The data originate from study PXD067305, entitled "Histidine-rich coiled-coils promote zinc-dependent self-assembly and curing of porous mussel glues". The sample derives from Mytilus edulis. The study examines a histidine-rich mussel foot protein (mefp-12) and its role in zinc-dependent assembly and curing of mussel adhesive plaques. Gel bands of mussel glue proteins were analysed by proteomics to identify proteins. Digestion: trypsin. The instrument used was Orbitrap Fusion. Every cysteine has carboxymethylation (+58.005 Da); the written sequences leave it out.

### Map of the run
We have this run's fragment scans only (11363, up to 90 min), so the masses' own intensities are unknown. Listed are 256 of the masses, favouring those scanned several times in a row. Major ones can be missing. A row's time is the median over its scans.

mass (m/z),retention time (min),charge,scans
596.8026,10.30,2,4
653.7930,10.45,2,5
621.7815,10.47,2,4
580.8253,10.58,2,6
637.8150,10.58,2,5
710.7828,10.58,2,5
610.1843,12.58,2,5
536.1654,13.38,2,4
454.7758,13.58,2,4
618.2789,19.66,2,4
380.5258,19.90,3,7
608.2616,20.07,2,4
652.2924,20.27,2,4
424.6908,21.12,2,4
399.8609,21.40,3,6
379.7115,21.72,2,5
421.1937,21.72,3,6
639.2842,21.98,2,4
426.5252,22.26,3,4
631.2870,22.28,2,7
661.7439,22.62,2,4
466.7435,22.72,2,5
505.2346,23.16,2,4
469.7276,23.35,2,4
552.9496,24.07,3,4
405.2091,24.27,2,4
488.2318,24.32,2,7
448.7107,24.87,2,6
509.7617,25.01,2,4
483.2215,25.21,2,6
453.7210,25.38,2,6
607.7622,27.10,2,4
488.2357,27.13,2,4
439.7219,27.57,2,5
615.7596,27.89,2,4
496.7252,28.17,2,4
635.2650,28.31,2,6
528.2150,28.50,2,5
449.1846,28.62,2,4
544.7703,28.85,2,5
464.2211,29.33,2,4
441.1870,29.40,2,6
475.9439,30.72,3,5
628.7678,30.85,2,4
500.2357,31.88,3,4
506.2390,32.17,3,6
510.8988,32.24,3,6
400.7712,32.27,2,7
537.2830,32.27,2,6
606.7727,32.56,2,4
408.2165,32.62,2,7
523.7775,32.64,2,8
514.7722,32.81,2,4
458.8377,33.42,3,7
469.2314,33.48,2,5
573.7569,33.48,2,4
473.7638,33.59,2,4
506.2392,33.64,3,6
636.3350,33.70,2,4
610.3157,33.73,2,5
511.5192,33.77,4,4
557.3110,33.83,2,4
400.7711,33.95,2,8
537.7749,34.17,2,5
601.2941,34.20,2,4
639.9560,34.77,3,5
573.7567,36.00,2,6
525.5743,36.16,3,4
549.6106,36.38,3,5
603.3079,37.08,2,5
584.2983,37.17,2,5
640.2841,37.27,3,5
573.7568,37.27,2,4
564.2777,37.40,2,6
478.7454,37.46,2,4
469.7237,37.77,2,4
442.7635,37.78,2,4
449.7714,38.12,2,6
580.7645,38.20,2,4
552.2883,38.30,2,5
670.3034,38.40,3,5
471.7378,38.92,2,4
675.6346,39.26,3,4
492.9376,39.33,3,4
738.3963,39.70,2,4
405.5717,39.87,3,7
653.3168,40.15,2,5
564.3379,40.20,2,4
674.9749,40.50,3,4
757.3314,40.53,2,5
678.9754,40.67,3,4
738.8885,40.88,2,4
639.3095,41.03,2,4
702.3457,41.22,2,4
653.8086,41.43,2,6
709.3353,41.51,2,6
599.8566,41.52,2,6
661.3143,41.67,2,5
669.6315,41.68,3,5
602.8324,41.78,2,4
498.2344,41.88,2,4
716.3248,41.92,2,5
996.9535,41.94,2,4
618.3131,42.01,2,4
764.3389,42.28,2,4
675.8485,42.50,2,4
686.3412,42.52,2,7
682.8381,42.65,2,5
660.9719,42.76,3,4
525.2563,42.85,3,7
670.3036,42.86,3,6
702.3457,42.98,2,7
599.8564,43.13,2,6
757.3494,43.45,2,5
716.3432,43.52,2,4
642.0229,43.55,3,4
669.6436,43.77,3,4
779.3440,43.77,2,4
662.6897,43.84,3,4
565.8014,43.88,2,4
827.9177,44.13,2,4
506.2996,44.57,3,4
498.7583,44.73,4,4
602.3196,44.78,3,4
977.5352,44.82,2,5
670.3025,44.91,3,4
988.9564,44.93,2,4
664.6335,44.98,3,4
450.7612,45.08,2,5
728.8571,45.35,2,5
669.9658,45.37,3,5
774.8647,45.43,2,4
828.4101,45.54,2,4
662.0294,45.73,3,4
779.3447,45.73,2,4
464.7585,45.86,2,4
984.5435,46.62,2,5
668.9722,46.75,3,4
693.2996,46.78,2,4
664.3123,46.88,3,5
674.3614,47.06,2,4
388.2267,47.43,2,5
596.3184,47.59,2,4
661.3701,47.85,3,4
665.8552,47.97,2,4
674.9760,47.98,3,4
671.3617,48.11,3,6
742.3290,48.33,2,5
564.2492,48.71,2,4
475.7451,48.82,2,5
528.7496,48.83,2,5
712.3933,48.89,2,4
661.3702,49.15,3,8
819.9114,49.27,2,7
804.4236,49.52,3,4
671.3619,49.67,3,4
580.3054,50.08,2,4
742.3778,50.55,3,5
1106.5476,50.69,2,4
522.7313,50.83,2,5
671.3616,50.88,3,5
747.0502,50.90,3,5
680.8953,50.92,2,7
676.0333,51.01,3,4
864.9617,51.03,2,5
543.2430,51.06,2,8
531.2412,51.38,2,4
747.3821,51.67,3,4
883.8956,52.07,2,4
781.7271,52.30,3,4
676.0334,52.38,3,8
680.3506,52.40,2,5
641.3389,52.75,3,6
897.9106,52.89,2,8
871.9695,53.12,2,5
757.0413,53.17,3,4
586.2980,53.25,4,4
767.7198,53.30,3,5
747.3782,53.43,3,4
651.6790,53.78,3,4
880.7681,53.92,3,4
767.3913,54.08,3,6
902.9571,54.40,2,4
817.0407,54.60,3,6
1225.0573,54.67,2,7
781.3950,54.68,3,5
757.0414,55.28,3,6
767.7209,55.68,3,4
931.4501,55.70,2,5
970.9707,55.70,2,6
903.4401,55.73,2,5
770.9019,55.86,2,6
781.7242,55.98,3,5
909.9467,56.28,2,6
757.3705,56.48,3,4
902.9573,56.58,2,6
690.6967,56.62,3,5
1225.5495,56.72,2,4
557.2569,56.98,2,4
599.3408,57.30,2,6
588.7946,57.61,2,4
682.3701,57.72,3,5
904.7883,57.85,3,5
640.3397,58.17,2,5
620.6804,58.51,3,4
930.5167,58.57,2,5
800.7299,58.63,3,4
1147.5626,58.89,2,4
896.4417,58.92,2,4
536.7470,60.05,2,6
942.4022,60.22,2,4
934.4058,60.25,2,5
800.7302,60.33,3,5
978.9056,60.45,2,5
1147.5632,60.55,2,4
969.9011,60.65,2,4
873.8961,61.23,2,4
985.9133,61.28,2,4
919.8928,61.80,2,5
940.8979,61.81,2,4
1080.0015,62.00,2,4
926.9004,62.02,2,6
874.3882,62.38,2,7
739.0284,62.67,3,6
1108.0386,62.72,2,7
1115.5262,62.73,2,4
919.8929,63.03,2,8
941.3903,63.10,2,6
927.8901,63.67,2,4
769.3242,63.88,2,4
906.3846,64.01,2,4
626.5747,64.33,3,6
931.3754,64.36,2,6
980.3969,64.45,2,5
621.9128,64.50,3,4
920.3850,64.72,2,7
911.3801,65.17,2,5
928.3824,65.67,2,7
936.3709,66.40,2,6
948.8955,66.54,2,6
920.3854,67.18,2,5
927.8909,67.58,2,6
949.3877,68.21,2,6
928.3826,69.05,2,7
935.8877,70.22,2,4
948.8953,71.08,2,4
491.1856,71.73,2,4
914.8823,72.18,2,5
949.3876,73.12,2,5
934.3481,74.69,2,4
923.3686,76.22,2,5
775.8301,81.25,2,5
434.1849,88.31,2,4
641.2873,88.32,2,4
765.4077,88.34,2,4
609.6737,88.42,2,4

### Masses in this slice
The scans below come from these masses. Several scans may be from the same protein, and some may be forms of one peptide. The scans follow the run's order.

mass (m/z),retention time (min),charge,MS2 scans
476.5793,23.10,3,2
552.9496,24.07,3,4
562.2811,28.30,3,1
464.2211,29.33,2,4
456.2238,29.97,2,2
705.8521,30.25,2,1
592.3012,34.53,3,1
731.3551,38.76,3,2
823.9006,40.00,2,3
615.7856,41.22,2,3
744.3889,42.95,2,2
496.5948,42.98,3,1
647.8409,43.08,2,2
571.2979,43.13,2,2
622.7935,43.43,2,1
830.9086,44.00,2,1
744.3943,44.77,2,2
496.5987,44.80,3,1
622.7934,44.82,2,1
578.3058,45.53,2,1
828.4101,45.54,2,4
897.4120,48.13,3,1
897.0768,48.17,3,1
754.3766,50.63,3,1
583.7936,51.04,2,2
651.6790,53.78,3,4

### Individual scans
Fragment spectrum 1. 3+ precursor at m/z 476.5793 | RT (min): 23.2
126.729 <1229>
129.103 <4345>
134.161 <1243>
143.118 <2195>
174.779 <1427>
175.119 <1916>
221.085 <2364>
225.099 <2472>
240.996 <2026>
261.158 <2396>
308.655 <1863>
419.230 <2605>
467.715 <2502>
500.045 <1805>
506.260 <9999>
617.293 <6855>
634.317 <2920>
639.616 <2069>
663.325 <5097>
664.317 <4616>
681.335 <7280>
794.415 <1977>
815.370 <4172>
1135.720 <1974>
Assignment: QSHGTIGLQSGTNK
Confidence: 90%
Source protein: Transgelin (MEDL_50287, A0A8S3UAI8)
Peak assignments: 129.103 [y1-H2O] | 225.099 [int. SH] | 261.158 [y2] | 308.655 [y6-H2O++] | 419.230 [y4] | 506.260 [y5] | 617.293 [y6-NH3] | 634.317 [y6] | 663.325 [b7-H2O] | 664.317 [b7-NH3] | 681.335 [b7] | 794.415 [b8]

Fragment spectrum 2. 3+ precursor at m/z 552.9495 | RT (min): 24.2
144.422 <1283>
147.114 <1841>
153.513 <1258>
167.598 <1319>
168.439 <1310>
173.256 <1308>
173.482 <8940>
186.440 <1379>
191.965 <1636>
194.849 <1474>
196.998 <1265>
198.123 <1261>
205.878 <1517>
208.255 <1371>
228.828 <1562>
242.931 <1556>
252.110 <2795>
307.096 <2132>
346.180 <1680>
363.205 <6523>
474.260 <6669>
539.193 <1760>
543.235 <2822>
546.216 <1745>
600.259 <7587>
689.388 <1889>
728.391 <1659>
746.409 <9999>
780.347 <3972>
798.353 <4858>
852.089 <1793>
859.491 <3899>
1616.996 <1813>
Assignment: HNYQGPTIGSKPTEK
Confidence: 99%
Source protein: Transgelin (MEDL_50287, A0A8S3UAI8)
Peak assignments: 147.114 [y1] | 252.110 [b2] | 474.260 [y4] | 543.235 [b4] | 600.259 [b5] | 689.388 [y6] | 728.391 [y7-H2O] | 746.409 [y7] | 780.347 [b7-H2O] | 798.353 [b7] | 859.491 [y8]

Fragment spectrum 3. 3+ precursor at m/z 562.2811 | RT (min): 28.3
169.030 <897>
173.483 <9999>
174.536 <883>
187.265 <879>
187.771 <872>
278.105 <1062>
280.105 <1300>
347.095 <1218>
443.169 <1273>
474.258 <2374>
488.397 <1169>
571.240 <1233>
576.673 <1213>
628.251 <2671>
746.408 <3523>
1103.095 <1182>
Assignment: [+27.9949]-HNYQGPTIGSKPTEK
Confidence: 35%
Source protein: Transgelin (MEDL_50287, A0A8S3UAI8), if the peptide is right
Peak assignments: 280.105 [b2] | 443.169 [b3] | 474.258 [y4] | 628.251 [b5] | 746.408 [y7]

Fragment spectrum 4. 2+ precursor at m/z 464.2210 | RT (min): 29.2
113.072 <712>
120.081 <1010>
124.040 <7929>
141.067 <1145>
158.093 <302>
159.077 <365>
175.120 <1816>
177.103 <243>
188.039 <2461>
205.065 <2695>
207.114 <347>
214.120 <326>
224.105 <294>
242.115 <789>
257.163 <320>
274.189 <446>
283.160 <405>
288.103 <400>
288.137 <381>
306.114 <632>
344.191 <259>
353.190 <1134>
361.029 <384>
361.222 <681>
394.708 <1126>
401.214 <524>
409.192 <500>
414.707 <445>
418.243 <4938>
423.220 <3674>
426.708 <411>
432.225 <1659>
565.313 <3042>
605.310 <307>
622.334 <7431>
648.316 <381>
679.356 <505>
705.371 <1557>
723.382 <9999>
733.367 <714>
Assignment: GM[+15.9949]TGFGSVR
Confidence: 99%
Source protein: Transgelin (MEDL_50287, A0A8S3UAI8)
Peak assignments: 120.081 [F immonium] | 141.067 [b2-CH4SO] | 158.093 [y1-NH3] | 159.077 [int. TG] | 175.120 [y1] | 205.065 [b2] | 242.115 [b3-CH4SO] | 257.163 [y2-NH3] | 274.189 [y2] | 283.160 [y5++] | 288.103 [b3-H2O] | 306.114 [b3] | 344.191 [y3-NH3] | 353.190 [y7-H2O++] | 361.222 [y3] | 401.214 [y4-NH3] | 418.243 [y4] | 426.708 [y8-H2O++] | 432.225 [precursor-CH4SO++] | 565.313 [y5] | 605.310 [y6-NH3] | 622.334 [y6] | 705.371 [y7-H2O] | 723.382 [y7]

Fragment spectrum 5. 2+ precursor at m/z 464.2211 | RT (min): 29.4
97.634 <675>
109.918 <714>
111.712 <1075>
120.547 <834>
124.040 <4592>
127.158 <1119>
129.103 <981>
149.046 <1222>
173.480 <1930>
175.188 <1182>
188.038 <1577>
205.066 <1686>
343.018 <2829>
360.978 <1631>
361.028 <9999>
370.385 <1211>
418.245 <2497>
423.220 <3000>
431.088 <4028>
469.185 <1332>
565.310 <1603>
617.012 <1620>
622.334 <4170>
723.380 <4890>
The same precursor as scan 4 and at about the same time. Recurring here: that scan's b2, y4, y5, y6 and y7.
Assignment: GM[+15.9949]TGFGSVR
Confidence: 99%
Source protein: Transgelin (MEDL_50287, A0A8S3UAI8)
Peak assignments: 205.066 [b2] | 418.245 [y4] | 565.310 [y5] | 622.334 [y6] | 723.380 [y7]

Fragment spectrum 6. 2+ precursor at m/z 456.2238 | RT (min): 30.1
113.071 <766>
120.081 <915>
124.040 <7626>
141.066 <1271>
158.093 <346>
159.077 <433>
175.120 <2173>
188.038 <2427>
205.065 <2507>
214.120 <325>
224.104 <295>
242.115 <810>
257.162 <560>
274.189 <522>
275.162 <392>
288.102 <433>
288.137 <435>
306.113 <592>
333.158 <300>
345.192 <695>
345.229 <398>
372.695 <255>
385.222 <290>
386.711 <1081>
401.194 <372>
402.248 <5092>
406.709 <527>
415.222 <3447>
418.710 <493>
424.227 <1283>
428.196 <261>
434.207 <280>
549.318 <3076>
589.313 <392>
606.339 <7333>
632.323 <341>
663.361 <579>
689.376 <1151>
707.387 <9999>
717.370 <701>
Assignment: GM[+15.9949]TGFGAVR
Confidence: 99%
Source protein: Transgelin (MEDL_50287, A0A8S3UAI8)
Peak assignments: 120.081 [F immonium] | 141.066 [b2-CH4SO] | 158.093 [y1-NH3] | 159.077 [int. TG] | 175.120 [y1] | 205.065 [b2] | 242.115 [b3-CH4SO] | 257.162 [y2-NH3] | 274.189 [y2] | 275.162 [y5++] | 288.102 [b3-H2O] | 306.113 [b3] | 333.158 [int. GFGA] | 345.192 [y7-H2O++] | 345.229 [y3] | 385.222 [y4-NH3] | 402.248 [y4] | 418.710 [y8-H2O++] | 424.227 [precursor-CH4SO++] | 549.318 [y5] | 589.313 [y6-NH3] | 606.339 [y6] | 689.376 [y7-H2O] | 707.387 [y7]

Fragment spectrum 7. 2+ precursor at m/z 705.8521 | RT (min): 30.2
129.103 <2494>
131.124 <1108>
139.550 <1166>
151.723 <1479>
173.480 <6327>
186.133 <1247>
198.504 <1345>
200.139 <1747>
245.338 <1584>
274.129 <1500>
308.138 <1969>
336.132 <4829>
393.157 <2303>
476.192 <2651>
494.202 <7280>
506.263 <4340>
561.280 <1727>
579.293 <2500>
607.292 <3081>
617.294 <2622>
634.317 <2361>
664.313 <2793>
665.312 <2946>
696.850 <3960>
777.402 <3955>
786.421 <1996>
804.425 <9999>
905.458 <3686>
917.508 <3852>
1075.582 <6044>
Against scan 1, the neutral mass is about 17.03 Da lighter. Recurring here: that scan's y5 and y6. Moved by the same mass: scan 1's b7 to 664.313, b8 to 777.402.
Assignment: [-17.0265]-QSHGTIGLQSGTNK
Confidence: 99%
Source protein: Transgelin (MEDL_50287, A0A8S3UAI8)
Peak assignments: 129.103 [y1-H2O] | 308.138 [a3] | 336.132 [b3] | 393.157 [b4] | 476.192 [b5-H2O] | 494.202 [b5] | 506.263 [y5] | 579.293 [a6] | 607.292 [b6] | 617.294 [y6-NH3] | 634.317 [y6] | 664.313 [b7] | 696.850 [precursor-H2O++] | 777.402 [b8] | 786.421 [y8-H2O] | 804.425 [y8] | 905.458 [b9] | 917.508 [y9] | 1075.582 [y11]

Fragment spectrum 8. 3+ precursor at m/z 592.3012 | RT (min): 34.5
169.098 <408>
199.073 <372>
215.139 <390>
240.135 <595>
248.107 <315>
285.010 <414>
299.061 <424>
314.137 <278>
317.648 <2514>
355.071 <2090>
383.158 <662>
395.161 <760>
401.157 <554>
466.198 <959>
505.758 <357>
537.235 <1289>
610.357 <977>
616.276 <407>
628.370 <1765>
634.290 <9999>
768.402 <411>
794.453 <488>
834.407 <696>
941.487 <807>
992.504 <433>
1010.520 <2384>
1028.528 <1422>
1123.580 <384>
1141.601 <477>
Assignment: KVIEGTPSESLPAACSK
Confidence: 90%
Source protein: Transgelin (MEDL_50287, A0A8S3UAI8)
Peak assignments: 169.098 [int. PA] | 240.135 [int. PAA] | 314.137 [int. PSE] | 317.648 [y6++] | 395.161 [y3] | 466.198 [y4] | 505.758 [b10-H2O++] | 537.235 [y5] | 610.357 [b6-H2O] | 616.276 [y6-H2O] | 628.370 [b6] | 634.290 [y6] | 834.407 [y8] | 941.487 [b9] | 1010.520 [b10-H2O] | 1028.528 [b10] | 1141.601 [b11]

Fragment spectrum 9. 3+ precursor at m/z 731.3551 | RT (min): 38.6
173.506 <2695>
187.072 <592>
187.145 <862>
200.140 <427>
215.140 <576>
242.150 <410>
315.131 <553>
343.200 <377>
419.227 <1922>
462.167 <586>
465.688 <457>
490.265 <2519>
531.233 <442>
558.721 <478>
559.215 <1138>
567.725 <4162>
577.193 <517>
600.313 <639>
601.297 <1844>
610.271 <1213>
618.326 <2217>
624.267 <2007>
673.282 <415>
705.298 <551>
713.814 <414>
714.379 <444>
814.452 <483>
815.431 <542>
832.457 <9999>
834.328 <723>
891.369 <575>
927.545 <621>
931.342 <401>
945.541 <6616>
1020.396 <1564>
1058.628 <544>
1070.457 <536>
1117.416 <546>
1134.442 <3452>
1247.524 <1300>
Assignment: ADQM[+15.9949]DKEGENIITLQAGTNK
Confidence: 99%
Source protein: Transgelin (MEDL_50287, A0A8S3UAI8)
Peak assignments: 187.072 [b2] | 187.145 [int. IT-CO] | 215.140 [int. IT] | 242.150 [int. LQ] | 315.131 [b3] | 343.200 [int. TLQ] | 419.227 [y4] | 462.167 [b4] | 490.265 [y5] | 558.721 [b10-H2O++] | 559.215 [b10-NH3++] | 567.725 [b10++] | 577.193 [b5] | 600.313 [y6-H2O] | 601.297 [y6-NH3] | 618.326 [y6] | 624.267 [b11++] | 714.379 [y7-NH3] | 814.452 [y8-H2O] | 815.431 [y8-NH3] | 832.457 [y8] | 834.328 [b7] | 945.541 [y9] | 1020.396 [b9] | 1058.628 [y10] | 1117.416 [b10-NH3] | 1134.442 [b10] | 1247.524 [b11]

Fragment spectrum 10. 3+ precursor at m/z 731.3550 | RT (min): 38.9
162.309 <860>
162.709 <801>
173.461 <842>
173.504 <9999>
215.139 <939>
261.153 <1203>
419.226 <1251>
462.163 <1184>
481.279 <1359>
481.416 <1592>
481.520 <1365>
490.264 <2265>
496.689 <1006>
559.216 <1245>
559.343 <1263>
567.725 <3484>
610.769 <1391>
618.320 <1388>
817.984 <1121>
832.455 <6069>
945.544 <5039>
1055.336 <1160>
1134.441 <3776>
The same precursor as scan 9 and at about the same time. Recurring here: scan 9's b4, b10, b10++, y4, y5, y6, y8 and y9.
Assignment: ADQM[+15.9949]DKEGENIITLQAGTNK
Confidence: 90%
Source protein: Transgelin (MEDL_50287, A0A8S3UAI8)
Peak assignments: 215.139 [int. IT] | 261.153 [y2] | 419.226 [y4] | 462.163 [b4] | 490.264 [y5] | 559.216 [b10-NH3++] | 567.725 [b10++] | 618.320 [y6] | 832.455 [y8] | 945.544 [y9] | 1134.441 [b10]

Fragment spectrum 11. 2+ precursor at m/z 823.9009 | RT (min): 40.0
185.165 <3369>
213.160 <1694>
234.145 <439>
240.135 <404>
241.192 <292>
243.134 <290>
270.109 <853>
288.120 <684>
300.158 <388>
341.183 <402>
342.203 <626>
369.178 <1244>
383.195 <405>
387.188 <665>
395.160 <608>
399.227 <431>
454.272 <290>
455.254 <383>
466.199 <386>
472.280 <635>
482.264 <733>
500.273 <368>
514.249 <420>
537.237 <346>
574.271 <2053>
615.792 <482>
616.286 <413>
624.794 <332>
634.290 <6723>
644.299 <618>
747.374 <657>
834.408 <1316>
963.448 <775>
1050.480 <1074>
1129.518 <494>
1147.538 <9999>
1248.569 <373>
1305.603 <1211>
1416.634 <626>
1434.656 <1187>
Against scan 8, the neutral mass is about 128.09 Da lighter. Shared peaks include that scan's y3, y4, y5, y6 and y8. Moved by the same mass: that scan's b6 to 500.273 (b5 here).
Assignment: VIEGTPSESLPAACSK
Confidence: 99%
Source protein: Transgelin (MEDL_50287, A0A8S3UAI8)
Peak assignments: 185.165 [a2] | 213.160 [b2] | 234.145 [y2] | 240.135 [int. PAA] | 243.134 [int. IE] | 270.109 [int. EGT-H2O] | 288.120 [int. EGT] | 300.158 [int. IEG] | 342.203 [b3] | 395.160 [y3] | 399.227 [b4] | 466.199 [y4] | 472.280 [a5] | 482.264 [b5-H2O] | 500.273 [b5] | 514.249 [int. PSESL] | 537.237 [y5] | 574.271 [y11++] | 615.792 [y12-H2O++] | 624.794 [y12++] | 634.290 [y6] | 644.299 [y13-H2O++] | 747.374 [y7] | 834.408 [y8] | 963.448 [y9] | 1050.480 [y10] | 1129.518 [y11-H2O] | 1147.538 [y11] | 1248.569 [y12] | 1305.603 [y13] | 1416.634 [y14-H2O] | 1434.656 [y14]

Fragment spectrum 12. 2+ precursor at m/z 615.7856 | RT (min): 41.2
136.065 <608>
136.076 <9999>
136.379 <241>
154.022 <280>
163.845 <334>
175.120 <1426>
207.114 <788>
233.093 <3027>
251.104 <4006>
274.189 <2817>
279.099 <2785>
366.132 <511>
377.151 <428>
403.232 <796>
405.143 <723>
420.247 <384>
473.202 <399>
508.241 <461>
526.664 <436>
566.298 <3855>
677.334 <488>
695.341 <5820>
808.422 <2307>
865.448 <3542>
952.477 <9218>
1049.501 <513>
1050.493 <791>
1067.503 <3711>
Assignment: YDSGLEYEVR
Confidence: 99%
Source protein: Transgelin (MEDL_50287, A0A8S3UAI8)
Peak assignments: 136.076 [Y immonium] | 175.120 [y1] | 251.104 [a2] | 274.189 [y2] | 279.099 [b2] | 366.132 [b3] | 403.232 [y3] | 405.143 [b4-H2O] | 566.298 [y4] | 677.334 [y5-H2O] | 695.341 [y5] | 808.422 [y6] | 865.448 [y7] | 952.477 [y8] | 1049.501 [y9-H2O] | 1067.503 [y9]

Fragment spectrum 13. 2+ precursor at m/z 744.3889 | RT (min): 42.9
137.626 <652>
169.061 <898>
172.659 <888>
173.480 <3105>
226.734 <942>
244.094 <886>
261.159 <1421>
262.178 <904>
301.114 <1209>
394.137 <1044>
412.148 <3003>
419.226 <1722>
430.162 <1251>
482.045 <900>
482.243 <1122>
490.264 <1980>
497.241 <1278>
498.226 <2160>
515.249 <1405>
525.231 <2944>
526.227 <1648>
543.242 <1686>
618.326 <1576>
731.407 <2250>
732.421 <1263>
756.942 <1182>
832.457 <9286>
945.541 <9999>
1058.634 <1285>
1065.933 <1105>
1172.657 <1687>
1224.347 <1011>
Against scan 10, this peptide measures about 704.28 Da lighter. Shared peaks include that scan's y2, y4, y5, y6, y8 and y9. Shifted by that mass: scan 10's b10 to 430.162 (b4 here).
Assignment: EGENIITLQAGTNK
Confidence: 99%
Source protein: Transgelin (MEDL_50287, A0A8S3UAI8)
Peak assignments: 169.061 [b2-H2O] | 244.094 [int. EN] | 261.159 [y2] | 301.114 [int. GEN] | 412.148 [b4-H2O] | 419.226 [y4] | 430.162 [b4] | 490.264 [y5] | 515.249 [a5] | 525.231 [b5-H2O] | 543.242 [b5] | 618.326 [y6] | 731.407 [y7] | 832.457 [y8] | 945.541 [y9] | 1058.634 [y10] | 1172.657 [y11]

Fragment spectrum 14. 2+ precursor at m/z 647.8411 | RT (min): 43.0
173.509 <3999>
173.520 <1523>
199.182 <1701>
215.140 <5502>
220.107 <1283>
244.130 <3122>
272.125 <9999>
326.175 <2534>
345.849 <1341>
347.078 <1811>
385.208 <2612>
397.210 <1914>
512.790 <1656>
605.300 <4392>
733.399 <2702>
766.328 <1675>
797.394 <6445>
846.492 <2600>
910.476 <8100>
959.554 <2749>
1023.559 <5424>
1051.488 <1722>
Assignment: DGVILCTLM[+15.9949]KK
Confidence: 90%
Source protein: Transgelin (MEDL_50287, A0A8S3UAI8)
Peak assignments: 215.140 [int. TL] | 244.130 [a3] | 272.125 [b3] | 385.208 [b4] | 797.394 [y6] | 910.476 [y7] | 1023.559 [y8]

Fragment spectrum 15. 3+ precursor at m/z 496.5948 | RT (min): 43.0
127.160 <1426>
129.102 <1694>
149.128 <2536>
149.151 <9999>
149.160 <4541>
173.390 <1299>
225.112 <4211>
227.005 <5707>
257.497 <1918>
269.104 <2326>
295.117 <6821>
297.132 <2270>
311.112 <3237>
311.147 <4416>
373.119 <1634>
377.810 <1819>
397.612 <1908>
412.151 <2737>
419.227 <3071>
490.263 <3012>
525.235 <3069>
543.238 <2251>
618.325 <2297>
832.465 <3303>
The same neutral mass as scan 13, at another charge and at about the same time. Recurring here: that scan's b5, y4, y5, y6 and y8.
Assignment: EGENIITLQAGTNK
Confidence: 90%
Source protein: Transgelin (MEDL_50287, A0A8S3UAI8)
Peak assignments: 129.102 [y1-H2O] | 412.151 [b4-H2O] | 419.227 [y4] | 490.263 [y5] | 525.235 [b5-H2O] | 543.238 [b5] | 618.325 [y6] | 832.465 [y8]

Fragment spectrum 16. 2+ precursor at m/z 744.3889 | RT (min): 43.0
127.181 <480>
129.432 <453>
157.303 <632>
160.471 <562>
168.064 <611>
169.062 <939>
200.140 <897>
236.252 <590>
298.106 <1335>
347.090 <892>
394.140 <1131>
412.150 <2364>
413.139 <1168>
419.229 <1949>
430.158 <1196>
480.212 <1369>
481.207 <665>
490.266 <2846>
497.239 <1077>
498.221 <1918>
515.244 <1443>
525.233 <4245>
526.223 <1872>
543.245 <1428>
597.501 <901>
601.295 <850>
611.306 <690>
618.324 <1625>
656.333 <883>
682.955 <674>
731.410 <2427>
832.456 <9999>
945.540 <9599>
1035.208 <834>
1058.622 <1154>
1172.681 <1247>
Same precursor as scan 13 and at about the same time. Recurring here: scan 13's y4, y5, y6, y7, y8, y9, y10 and y11.
Assignment: EGENIITLQAGTNK
Confidence: 99%
Source protein: Transgelin (MEDL_50287, A0A8S3UAI8)
Peak assignments: 169.062 [b2-H2O] | 298.106 [b3-H2O] | 412.150 [b4-H2O] | 413.139 [b4-NH3] | 419.229 [y4] | 430.158 [b4] | 490.266 [y5] | 525.233 [b5-H2O] | 526.223 [b5-NH3] | 543.245 [b5] | 601.295 [y6-NH3] | 618.324 [y6] | 656.333 [b6] | 731.410 [y7] | 832.456 [y8] | 945.540 [y9] | 1058.622 [y10] | 1172.681 [y11]

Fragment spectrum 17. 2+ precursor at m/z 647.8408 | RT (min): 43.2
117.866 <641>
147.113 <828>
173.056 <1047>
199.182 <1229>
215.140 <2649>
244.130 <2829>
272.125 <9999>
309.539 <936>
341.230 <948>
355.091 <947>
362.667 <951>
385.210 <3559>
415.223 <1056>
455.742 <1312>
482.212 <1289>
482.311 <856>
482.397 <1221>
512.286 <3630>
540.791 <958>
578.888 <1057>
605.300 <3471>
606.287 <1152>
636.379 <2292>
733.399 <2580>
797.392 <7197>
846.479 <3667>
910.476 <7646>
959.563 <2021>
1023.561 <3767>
Same precursor as scan 14 and at about the same time. Shared peaks include that scan's b3, b4, y6, y7 and y8.
Assignment: DGVILCTLM[+15.9949]KK
Confidence: 99%
Source protein: Transgelin (MEDL_50287, A0A8S3UAI8)
Peak assignments: 147.113 [y1] | 173.056 [b2] | 215.140 [int. TL] | 244.130 [a3] | 272.125 [b3] | 385.210 [b4] | 455.742 [y7++] | 512.286 [y8++] | 636.379 [y5] | 733.399 [y6-CH4SO] | 797.392 [y6] | 846.479 [y7-CH4SO] | 910.476 [y7] | 959.563 [y8-CH4SO] | 1023.561 [y8]

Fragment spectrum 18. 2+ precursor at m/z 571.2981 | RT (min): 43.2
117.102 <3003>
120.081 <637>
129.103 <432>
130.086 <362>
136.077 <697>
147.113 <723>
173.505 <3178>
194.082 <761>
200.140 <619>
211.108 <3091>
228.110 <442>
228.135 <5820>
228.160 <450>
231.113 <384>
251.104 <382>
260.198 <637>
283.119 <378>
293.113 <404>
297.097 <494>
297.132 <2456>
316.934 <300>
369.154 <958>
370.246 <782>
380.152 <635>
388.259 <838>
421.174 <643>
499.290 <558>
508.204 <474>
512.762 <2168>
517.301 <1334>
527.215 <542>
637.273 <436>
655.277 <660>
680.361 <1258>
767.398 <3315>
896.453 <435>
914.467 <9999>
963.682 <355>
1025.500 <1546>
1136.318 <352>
Assignment: VQFSYEQLK
Confidence: 99%
Source protein: Transgelin (MEDL_50287, A0A8S3UAI8)
Peak assignments: 120.081 [F immonium] | 129.103 [y1-H2O] | 130.086 [y1-NH3] | 136.077 [Y immonium] | 147.113 [y1] | 200.140 [a2] | 211.108 [b2-NH3] | 228.135 [b2] | 251.104 [int. SY] | 260.198 [y2] | 293.113 [int. YE] | 370.246 [y3-H2O] | 388.259 [y3] | 421.174 [int. YEQ] | 499.290 [y4-H2O] | 508.204 [int. SYEQ] | 512.762 [y8-H2O++] | 517.301 [y4] | 527.215 [int. FSYE] | 680.361 [y5] | 767.398 [y6] | 896.453 [y7-H2O] | 914.467 [y7] | 1025.500 [y8-NH3]

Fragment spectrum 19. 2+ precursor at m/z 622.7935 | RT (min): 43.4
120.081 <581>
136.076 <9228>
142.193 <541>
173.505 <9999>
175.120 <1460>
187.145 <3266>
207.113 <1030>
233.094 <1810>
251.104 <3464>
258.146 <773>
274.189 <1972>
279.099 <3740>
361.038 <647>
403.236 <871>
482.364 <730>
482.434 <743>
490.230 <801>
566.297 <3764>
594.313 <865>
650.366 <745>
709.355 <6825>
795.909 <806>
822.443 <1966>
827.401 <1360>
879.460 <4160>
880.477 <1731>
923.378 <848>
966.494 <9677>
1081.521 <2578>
Compared with scan 12, this peptide measures about 14.02 Da heavier. The peaks in common include that scan's b2, y1, y2, y3 and y4. Shifted by that mass: that scan's y5 to 709.355, y6 to 822.443, y7 to 879.460, y8 to 966.494, y9 to 1081.521.
Assignment: YDSGLE[+14.0157]YEVR
Confidence: 90%
Source protein: Transgelin (MEDL_50287, A0A8S3UAI8)
Peak assignments: 136.076 [Y immonium] | 175.120 [y1] | 251.104 [a2] | 258.146 [int. SGL] | 274.189 [y2] | 279.099 [b2] | 403.236 [y3] | 566.297 [y4] | 709.355 [y5] | 822.443 [y6] | 879.460 [y7] | 966.494 [y8] | 1081.521 [y9]

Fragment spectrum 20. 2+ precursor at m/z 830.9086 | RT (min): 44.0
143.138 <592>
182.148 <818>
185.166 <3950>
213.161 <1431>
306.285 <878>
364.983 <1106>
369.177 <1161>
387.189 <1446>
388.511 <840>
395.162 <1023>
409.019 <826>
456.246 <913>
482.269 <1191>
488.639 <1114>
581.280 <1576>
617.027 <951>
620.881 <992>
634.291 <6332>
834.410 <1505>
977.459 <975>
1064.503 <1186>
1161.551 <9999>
Assignment: VIEGTPSE[+14.0157]SLPAACSK
Confidence: 40%
Source protein: Transgelin (MEDL_50287, A0A8S3UAI8), if the peptide is right
Peak assignments: 185.166 [a2] | 213.161 [b2] | 395.162 [y3] | 482.269 [b5-H2O] | 581.280 [y11++] | 634.291 [y6] | 834.410 [y8] | 977.459 [y9] | 1064.503 [y10] | 1161.551 [y11]

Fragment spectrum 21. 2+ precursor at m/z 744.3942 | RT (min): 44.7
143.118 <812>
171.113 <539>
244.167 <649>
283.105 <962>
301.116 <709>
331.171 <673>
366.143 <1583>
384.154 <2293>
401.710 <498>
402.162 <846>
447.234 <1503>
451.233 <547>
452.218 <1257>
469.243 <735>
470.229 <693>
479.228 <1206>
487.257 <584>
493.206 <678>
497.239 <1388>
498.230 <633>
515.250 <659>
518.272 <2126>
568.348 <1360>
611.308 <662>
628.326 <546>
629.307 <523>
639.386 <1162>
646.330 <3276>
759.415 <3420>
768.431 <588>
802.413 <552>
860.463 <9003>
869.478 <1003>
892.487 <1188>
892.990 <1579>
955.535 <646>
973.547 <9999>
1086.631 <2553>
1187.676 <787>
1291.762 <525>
Assignment: EGNTLLTLQAGTNR
Confidence: 99%
Source protein: Transgelin (MEDL_50287, A0A8S3UAI8)
Peak assignments: 283.105 [b3-H2O] | 301.116 [b3] | 384.154 [b4-H2O] | 402.162 [b4] | 447.234 [y4] | 487.257 [a5] | 497.239 [b5-H2O] | 515.250 [b5] | 518.272 [y5] | 611.308 [b6-NH3] | 629.307 [y6-NH3] | 646.330 [y6] | 759.415 [y7] | 860.463 [y8] | 955.535 [y9-H2O] | 973.547 [y9] | 1086.631 [y10] | 1187.676 [y11]

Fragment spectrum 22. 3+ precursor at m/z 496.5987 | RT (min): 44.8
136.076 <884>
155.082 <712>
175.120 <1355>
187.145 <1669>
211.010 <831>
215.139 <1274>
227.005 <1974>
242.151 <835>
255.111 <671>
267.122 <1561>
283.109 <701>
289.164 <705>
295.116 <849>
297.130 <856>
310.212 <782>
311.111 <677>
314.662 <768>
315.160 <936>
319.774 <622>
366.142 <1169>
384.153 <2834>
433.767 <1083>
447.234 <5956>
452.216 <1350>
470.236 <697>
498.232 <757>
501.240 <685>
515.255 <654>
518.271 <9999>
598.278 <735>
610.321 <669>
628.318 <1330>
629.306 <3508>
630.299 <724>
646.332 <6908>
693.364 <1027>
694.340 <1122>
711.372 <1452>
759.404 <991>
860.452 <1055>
Same neutral mass as scan 21, at another charge and at about the same time. The peaks in common include that scan's b5, y4, y5 and y6.
Assignment: EGNTLLTLQAGTNR
Confidence: 99%
Source protein: Transgelin (MEDL_50287, A0A8S3UAI8)
Peak assignments: 175.120 [y1] | 187.145 [int. TL-CO] | 215.139 [int. TL] | 242.151 [int. LQ] | 283.109 [b3-H2O] | 289.164 [y2] | 314.662 [y6-H2O++] | 315.160 [y6-NH3++] | 384.153 [b4-H2O] | 447.234 [y4] | 501.240 [y5-NH3] | 515.255 [b5] | 518.271 [y5] | 610.321 [b6-H2O] | 628.318 [y6-H2O] | 629.306 [y6-NH3] | 646.332 [y6] | 711.372 [b7-H2O]

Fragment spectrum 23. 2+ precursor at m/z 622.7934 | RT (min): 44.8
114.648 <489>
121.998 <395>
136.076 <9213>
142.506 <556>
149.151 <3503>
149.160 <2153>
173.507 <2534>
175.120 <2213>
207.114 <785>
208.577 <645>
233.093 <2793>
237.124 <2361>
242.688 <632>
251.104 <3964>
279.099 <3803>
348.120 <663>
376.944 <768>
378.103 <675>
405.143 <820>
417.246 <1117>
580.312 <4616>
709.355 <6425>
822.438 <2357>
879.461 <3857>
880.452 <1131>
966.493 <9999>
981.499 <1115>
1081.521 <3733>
Same precursor as scan 19. A modification may sit on another residue here, which would move the fragments between the two sites. Shared peaks include scan 19's b2, y1, y5, y6, y7, y8 and y9.
Assignment: YDSGLEYE[+14.0157]VR
Confidence: 85%
Source protein: Transgelin (MEDL_50287, A0A8S3UAI8)
Peak assignments: 136.076 [Y immonium] | 175.120 [y1] | 251.104 [a2] | 279.099 [b2] | 348.120 [b3-H2O] | 405.143 [b4-H2O] | 417.246 [y3] | 580.312 [y4] | 709.355 [y5] | 822.438 [y6] | 879.461 [y7] | 966.493 [y8] | 1081.521 [y9]

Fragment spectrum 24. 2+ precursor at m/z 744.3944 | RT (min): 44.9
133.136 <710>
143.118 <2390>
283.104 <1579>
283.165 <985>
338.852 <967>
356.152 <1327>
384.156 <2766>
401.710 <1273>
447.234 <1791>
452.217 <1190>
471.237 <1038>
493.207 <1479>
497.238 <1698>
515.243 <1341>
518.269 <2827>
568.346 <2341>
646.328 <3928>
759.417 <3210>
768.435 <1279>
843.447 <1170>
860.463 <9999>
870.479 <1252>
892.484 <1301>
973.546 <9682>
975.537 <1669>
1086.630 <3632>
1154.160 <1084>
The same neutral mass as scan 22, in a different charge state and at about the same time. Recurring here: scan 22's b5, y4, y5 and y6.
Assignment: EGNTLLTLQAGTNR
Confidence: 99%
Source protein: Transgelin (MEDL_50287, A0A8S3UAI8)
Peak assignments: 283.104 [b3-H2O] | 384.156 [b4-H2O] | 447.234 [y4] | 497.238 [b5-H2O] | 515.243 [b5] | 518.269 [y5] | 646.328 [y6] | 759.417 [y7] | 860.463 [y8] | 973.546 [y9] | 1086.630 [y10]

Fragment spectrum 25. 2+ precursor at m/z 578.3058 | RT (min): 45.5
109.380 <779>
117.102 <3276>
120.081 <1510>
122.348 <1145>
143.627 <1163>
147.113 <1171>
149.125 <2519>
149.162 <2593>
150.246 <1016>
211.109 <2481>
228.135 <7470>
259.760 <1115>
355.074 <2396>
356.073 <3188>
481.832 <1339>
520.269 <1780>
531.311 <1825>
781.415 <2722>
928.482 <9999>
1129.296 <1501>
Relative to scan 18, this peptide measures about 14.02 Da heavier. The peaks in common include that scan's b2 and y1. Shifted by that mass: scan 18's y4 to 531.311, y6 to 781.415, y7 to 928.482.
Assignment: VQFSYE[+14.0157]QLK
Confidence: 85%
Source protein: Transgelin (MEDL_50287, A0A8S3UAI8)
Peak assignments: 120.081 [F immonium] | 147.113 [y1] | 211.109 [b2-NH3] | 228.135 [b2] | 531.311 [y4] | 781.415 [y6] | 928.482 [y7]

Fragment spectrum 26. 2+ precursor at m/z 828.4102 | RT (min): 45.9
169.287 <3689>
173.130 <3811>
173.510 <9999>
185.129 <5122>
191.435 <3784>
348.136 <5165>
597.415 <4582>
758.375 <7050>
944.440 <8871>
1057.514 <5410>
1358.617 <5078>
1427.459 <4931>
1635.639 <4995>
Assignment: ALIGEDIGEGPS[+27.9949]NVEK
Confidence: 35%
Source protein: Transgelin (MEDL_50287, A0A8S3UAI8), if the peptide is right
Peak assignments: 185.129 [b2] | 758.375 [y7] | 944.440 [y9] | 1057.514 [y10] | 1358.617 [y13]

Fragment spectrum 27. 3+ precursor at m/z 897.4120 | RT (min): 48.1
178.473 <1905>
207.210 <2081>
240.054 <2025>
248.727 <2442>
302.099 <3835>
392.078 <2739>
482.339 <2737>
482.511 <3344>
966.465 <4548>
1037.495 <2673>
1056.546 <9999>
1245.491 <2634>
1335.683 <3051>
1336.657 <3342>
Assignment: ADDCDPQTSLHIGLQAGSNQFASQK as its M+1 isotope
Confidence: 60%
Source protein: Transgelin (MEDL_50287, A0A8S3UAI8), if the peptide is right
Peak assignments: 302.099 [b3] | 392.078 [int. DDC] | 966.465 [y9] | 1037.495 [y10] | 1056.546 [y20++]

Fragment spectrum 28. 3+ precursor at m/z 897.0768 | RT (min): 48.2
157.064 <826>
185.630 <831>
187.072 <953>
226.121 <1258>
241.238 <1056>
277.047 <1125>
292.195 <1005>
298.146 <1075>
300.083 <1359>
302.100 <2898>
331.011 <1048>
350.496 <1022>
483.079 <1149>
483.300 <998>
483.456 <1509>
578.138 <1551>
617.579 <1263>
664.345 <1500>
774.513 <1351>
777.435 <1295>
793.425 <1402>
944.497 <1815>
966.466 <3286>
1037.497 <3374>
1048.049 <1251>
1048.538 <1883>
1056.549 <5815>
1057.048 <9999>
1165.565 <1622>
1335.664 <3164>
Assignment: ADDCDPQTSLHIGLQAGSNQFASQK
Confidence: 90%
Source protein: Transgelin (MEDL_50287, A0A8S3UAI8)
Peak assignments: 187.072 [b2] | 226.121 [int. PQ] | 277.047 [int. DC] | 302.100 [b3] | 578.138 [b5] | 664.345 [int. PQTSLH] | 966.466 [y9] | 1037.497 [y10] | 1048.049 [y20-NH3++] | 1056.549 [y20++] | 1057.048 [y20++ iso1] | 1165.565 [y11] | 1335.664 [y13]

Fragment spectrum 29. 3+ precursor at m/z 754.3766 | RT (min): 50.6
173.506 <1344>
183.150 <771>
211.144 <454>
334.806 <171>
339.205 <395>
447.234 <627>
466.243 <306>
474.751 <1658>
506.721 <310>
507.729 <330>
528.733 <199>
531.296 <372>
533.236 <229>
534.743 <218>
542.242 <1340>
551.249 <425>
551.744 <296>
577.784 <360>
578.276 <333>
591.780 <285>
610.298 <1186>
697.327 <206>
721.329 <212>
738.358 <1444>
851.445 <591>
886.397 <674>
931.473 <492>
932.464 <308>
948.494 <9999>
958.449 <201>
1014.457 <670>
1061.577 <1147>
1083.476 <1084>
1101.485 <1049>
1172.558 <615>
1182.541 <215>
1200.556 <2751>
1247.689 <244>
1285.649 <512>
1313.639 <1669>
Assignment: ADDLDREAQSVIPLQYGTNR
Confidence: 90%
Source protein: Transgelin (MEDL_50287, A0A8S3UAI8)
Peak assignments: 183.150 [int. IP-CO] | 211.144 [int. IP] | 339.205 [int. PLQ] | 447.234 [y4] | 466.243 [y8-NH3++] | 474.751 [y8++] | 507.729 [b9++] | 531.296 [y9++] | 542.242 [b10-H2O++] | 551.249 [b10++] | 591.780 [b11-H2O++] | 610.298 [y5] | 697.327 [b13-NH3++] | 721.329 [y6-NH3] | 738.358 [y6] | 851.445 [y7] | 886.397 [b8] | 931.473 [y8-NH3] | 948.494 [y8] | 1014.457 [b9] | 1061.577 [y9] | 1083.476 [b10-H2O] | 1101.485 [b10] | 1172.558 [a11] | 1182.541 [b11-H2O] | 1200.556 [b11] | 1247.689 [y11] | 1285.649 [a12] | 1313.639 [b12]

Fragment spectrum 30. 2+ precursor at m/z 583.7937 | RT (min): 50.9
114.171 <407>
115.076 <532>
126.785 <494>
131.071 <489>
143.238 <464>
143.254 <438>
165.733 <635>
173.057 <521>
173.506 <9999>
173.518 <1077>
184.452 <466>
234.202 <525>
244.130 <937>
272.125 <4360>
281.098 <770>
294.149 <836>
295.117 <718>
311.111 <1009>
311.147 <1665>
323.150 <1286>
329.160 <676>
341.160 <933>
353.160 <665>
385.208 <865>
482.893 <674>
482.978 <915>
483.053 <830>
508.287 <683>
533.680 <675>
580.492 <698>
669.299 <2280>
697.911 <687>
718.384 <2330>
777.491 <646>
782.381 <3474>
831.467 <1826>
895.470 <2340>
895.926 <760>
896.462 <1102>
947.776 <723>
Compared with scan 17, the neutral mass is about 128.09 Da lighter. Shared peaks include scan 17's b2, b3 and b4. Shifted by that mass: scan 17's y5 to 508.287 (y4 here), y6 to 669.299 (y5 here), y7 to 782.381 (y6 here), y8 to 895.470 (y7 here).
Assignment: DGVILCTLM[+15.9949]K
Confidence: 99%
Source protein: Transgelin (MEDL_50287, A0A8S3UAI8)
Peak assignments: 173.057 [b2] | 244.130 [a3] | 272.125 [b3] | 294.149 [y2] | 385.208 [b4] | 508.287 [y4] | 669.299 [y5] | 718.384 [y6-CH4SO] | 782.381 [y6] | 831.467 [y7-CH4SO] | 895.470 [y7]

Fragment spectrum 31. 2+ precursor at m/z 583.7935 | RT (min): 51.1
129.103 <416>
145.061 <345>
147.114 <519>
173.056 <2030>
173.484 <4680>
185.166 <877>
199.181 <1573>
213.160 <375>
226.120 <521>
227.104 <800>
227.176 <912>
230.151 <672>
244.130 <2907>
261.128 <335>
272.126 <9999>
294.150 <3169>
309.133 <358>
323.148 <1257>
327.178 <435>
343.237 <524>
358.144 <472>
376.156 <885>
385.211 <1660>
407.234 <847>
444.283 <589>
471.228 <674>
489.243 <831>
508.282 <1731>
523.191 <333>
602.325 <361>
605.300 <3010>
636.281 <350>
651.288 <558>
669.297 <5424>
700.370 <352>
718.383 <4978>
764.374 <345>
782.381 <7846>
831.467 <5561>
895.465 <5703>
Same precursor as scan 30 and at about the same time. The peaks in common include scan 30's b2, b3, b4, y2, y4, y5, y6 and y7.
Assignment: DGVILCTLM[+15.9949]K
Confidence: 99%
Source protein: Transgelin (MEDL_50287, A0A8S3UAI8)
Peak assignments: 129.103 [y1-H2O] | 145.061 [a2] | 147.114 [y1] | 173.056 [b2] | 185.166 [int. VI-CO] | 199.181 [int. IL-CO] | 213.160 [int. VI] | 227.176 [int. IL] | 230.151 [y2-CH4SO] | 244.130 [a3] | 261.128 [int. LM[+15.9949]] | 272.126 [b3] | 294.150 [y2] | 343.237 [y3-CH4SO] | 358.144 [int. LCT-H2O] | 376.156 [int. LCT] | 385.211 [b4] | 407.234 [y3] | 444.283 [y4-CH4SO] | 489.243 [int. ILCT] | 508.282 [y4] | 523.191 [int. CTLM[+15.9949]] | 605.300 [y5-CH4SO] | 651.288 [y5-H2O] | 669.297 [y5] | 718.383 [y6-CH4SO] | 764.374 [y6-H2O] | 782.381 [y6] | 831.467 [y7-CH4SO] | 895.465 [y7]

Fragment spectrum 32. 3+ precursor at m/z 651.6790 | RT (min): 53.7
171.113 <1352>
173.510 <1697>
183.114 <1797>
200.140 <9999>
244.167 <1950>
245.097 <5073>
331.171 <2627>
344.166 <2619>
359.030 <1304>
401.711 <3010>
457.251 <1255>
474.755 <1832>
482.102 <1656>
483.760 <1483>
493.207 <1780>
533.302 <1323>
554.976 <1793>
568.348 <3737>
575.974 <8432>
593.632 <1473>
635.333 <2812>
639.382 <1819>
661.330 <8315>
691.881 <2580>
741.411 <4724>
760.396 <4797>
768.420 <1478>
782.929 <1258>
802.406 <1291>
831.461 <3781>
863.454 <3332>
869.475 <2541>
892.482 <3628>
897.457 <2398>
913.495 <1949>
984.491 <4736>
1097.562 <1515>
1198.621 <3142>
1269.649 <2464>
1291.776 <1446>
Assignment: NLPM[+15.9949]VLATISHVGTEAQR
Confidence: 99%
Source protein: Transgelin (MEDL_50287, A0A8S3UAI8)
Peak assignments: 200.140 [a2] | 245.097 [int. PM[+15.9949]] | 331.171 [y6++] | 344.166 [int. PM[+15.9949]V] | 457.251 [int. LPM[+15.9949]V] | 575.974 [y16+++] | 635.333 [y12++] | 661.330 [y6] | 691.881 [y13++] | 741.411 [y14++] | 760.396 [y7] | 863.454 [y16++] | 897.457 [y8] | 984.491 [y9] | 1097.562 [y10] | 1198.621 [y11] | 1269.649 [y12]

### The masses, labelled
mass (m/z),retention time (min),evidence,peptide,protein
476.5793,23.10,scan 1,QSHGTIGLQSGTNK,Transgelin (A0A8S3UAI8)
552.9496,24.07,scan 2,HNYQGPTIGSKPTEK,Transgelin (A0A8S3UAI8)
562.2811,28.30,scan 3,[+27.9949]-HNYQGPTIGSKPTEK (only a guess),"Transgelin (A0A8S3UAI8), if the peptide is right"
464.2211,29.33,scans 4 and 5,GM[+15.9949]TGFGSVR,Transgelin (A0A8S3UAI8)
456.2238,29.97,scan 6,GM[+15.9949]TGFGAVR,Transgelin (A0A8S3UAI8)
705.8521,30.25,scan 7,[-17.0265]-QSHGTIGLQSGTNK,Transgelin (A0A8S3UAI8)
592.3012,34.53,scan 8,KVIEGTPSESLPAACSK,Transgelin (A0A8S3UAI8)
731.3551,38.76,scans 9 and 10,ADQM[+15.9949]DKEGENIITLQAGTNK,Transgelin (A0A8S3UAI8)
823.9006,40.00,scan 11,VIEGTPSESLPAACSK,Transgelin (A0A8S3UAI8)
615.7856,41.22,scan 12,YDSGLEYEVR,Transgelin (A0A8S3UAI8)
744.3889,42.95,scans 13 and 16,EGENIITLQAGTNK,Transgelin (A0A8S3UAI8)
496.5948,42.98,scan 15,EGENIITLQAGTNK,Transgelin (A0A8S3UAI8)
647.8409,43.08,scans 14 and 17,DGVILCTLM[+15.9949]KK,Transgelin (A0A8S3UAI8)
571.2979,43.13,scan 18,VQFSYEQLK,Transgelin (A0A8S3UAI8)
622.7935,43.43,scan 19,YDSGLE[+14.0157]YEVR,Transgelin (A0A8S3UAI8)
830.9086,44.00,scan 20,VIEGTPSE[+14.0157]SLPAACSK (only a guess),"Transgelin (A0A8S3UAI8), if the peptide is right"
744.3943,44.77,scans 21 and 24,EGNTLLTLQAGTNR,Transgelin (A0A8S3UAI8)
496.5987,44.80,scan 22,EGNTLLTLQAGTNR,Transgelin (A0A8S3UAI8)
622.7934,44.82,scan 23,YDSGLEYE[+14.0157]VR,Transgelin (A0A8S3UAI8)
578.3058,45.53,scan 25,VQFSYE[+14.0157]QLK,Transgelin (A0A8S3UAI8)
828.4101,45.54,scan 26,ALIGEDIGEGPS[+27.9949]NVEK (only a guess),"Transgelin (A0A8S3UAI8), if the peptide is right"
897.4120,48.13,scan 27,ADDCDPQTSLHIGLQAGSNQFASQK as its M+1 isotope (uncertain),"Transgelin (A0A8S3UAI8), if the peptide is right"
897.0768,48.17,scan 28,ADDCDPQTSLHIGLQAGSNQFASQK,Transgelin (A0A8S3UAI8)
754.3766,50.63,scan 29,ADDLDREAQSVIPLQYGTNR,Transgelin (A0A8S3UAI8)
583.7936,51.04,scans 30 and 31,DGVILCTLM[+15.9949]K,Transgelin (A0A8S3UAI8)
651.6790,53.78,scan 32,NLPM[+15.9949]VLATISHVGTEAQR,Transgelin (A0A8S3UAI8)

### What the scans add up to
- Scans 1, 2, 4, 5, 6, 7, 8, 9, 10, 11, 12, 13, 14, 15, 16, 17, 18, 19, 21, 22, 23, 24, 25, 28, 29, 30, 31 and 32: 16 peptides of Transgelin (MEDL_50287, A0A8S3UAI8). These scans cover residues 50-59, 83-109, 155-187, 190-212, 238-251, 257-265, 272-291, 297-305, 312-336 and 352-371 of its 431 residues. Scans 3, 20, 26 and 27 may belong here too.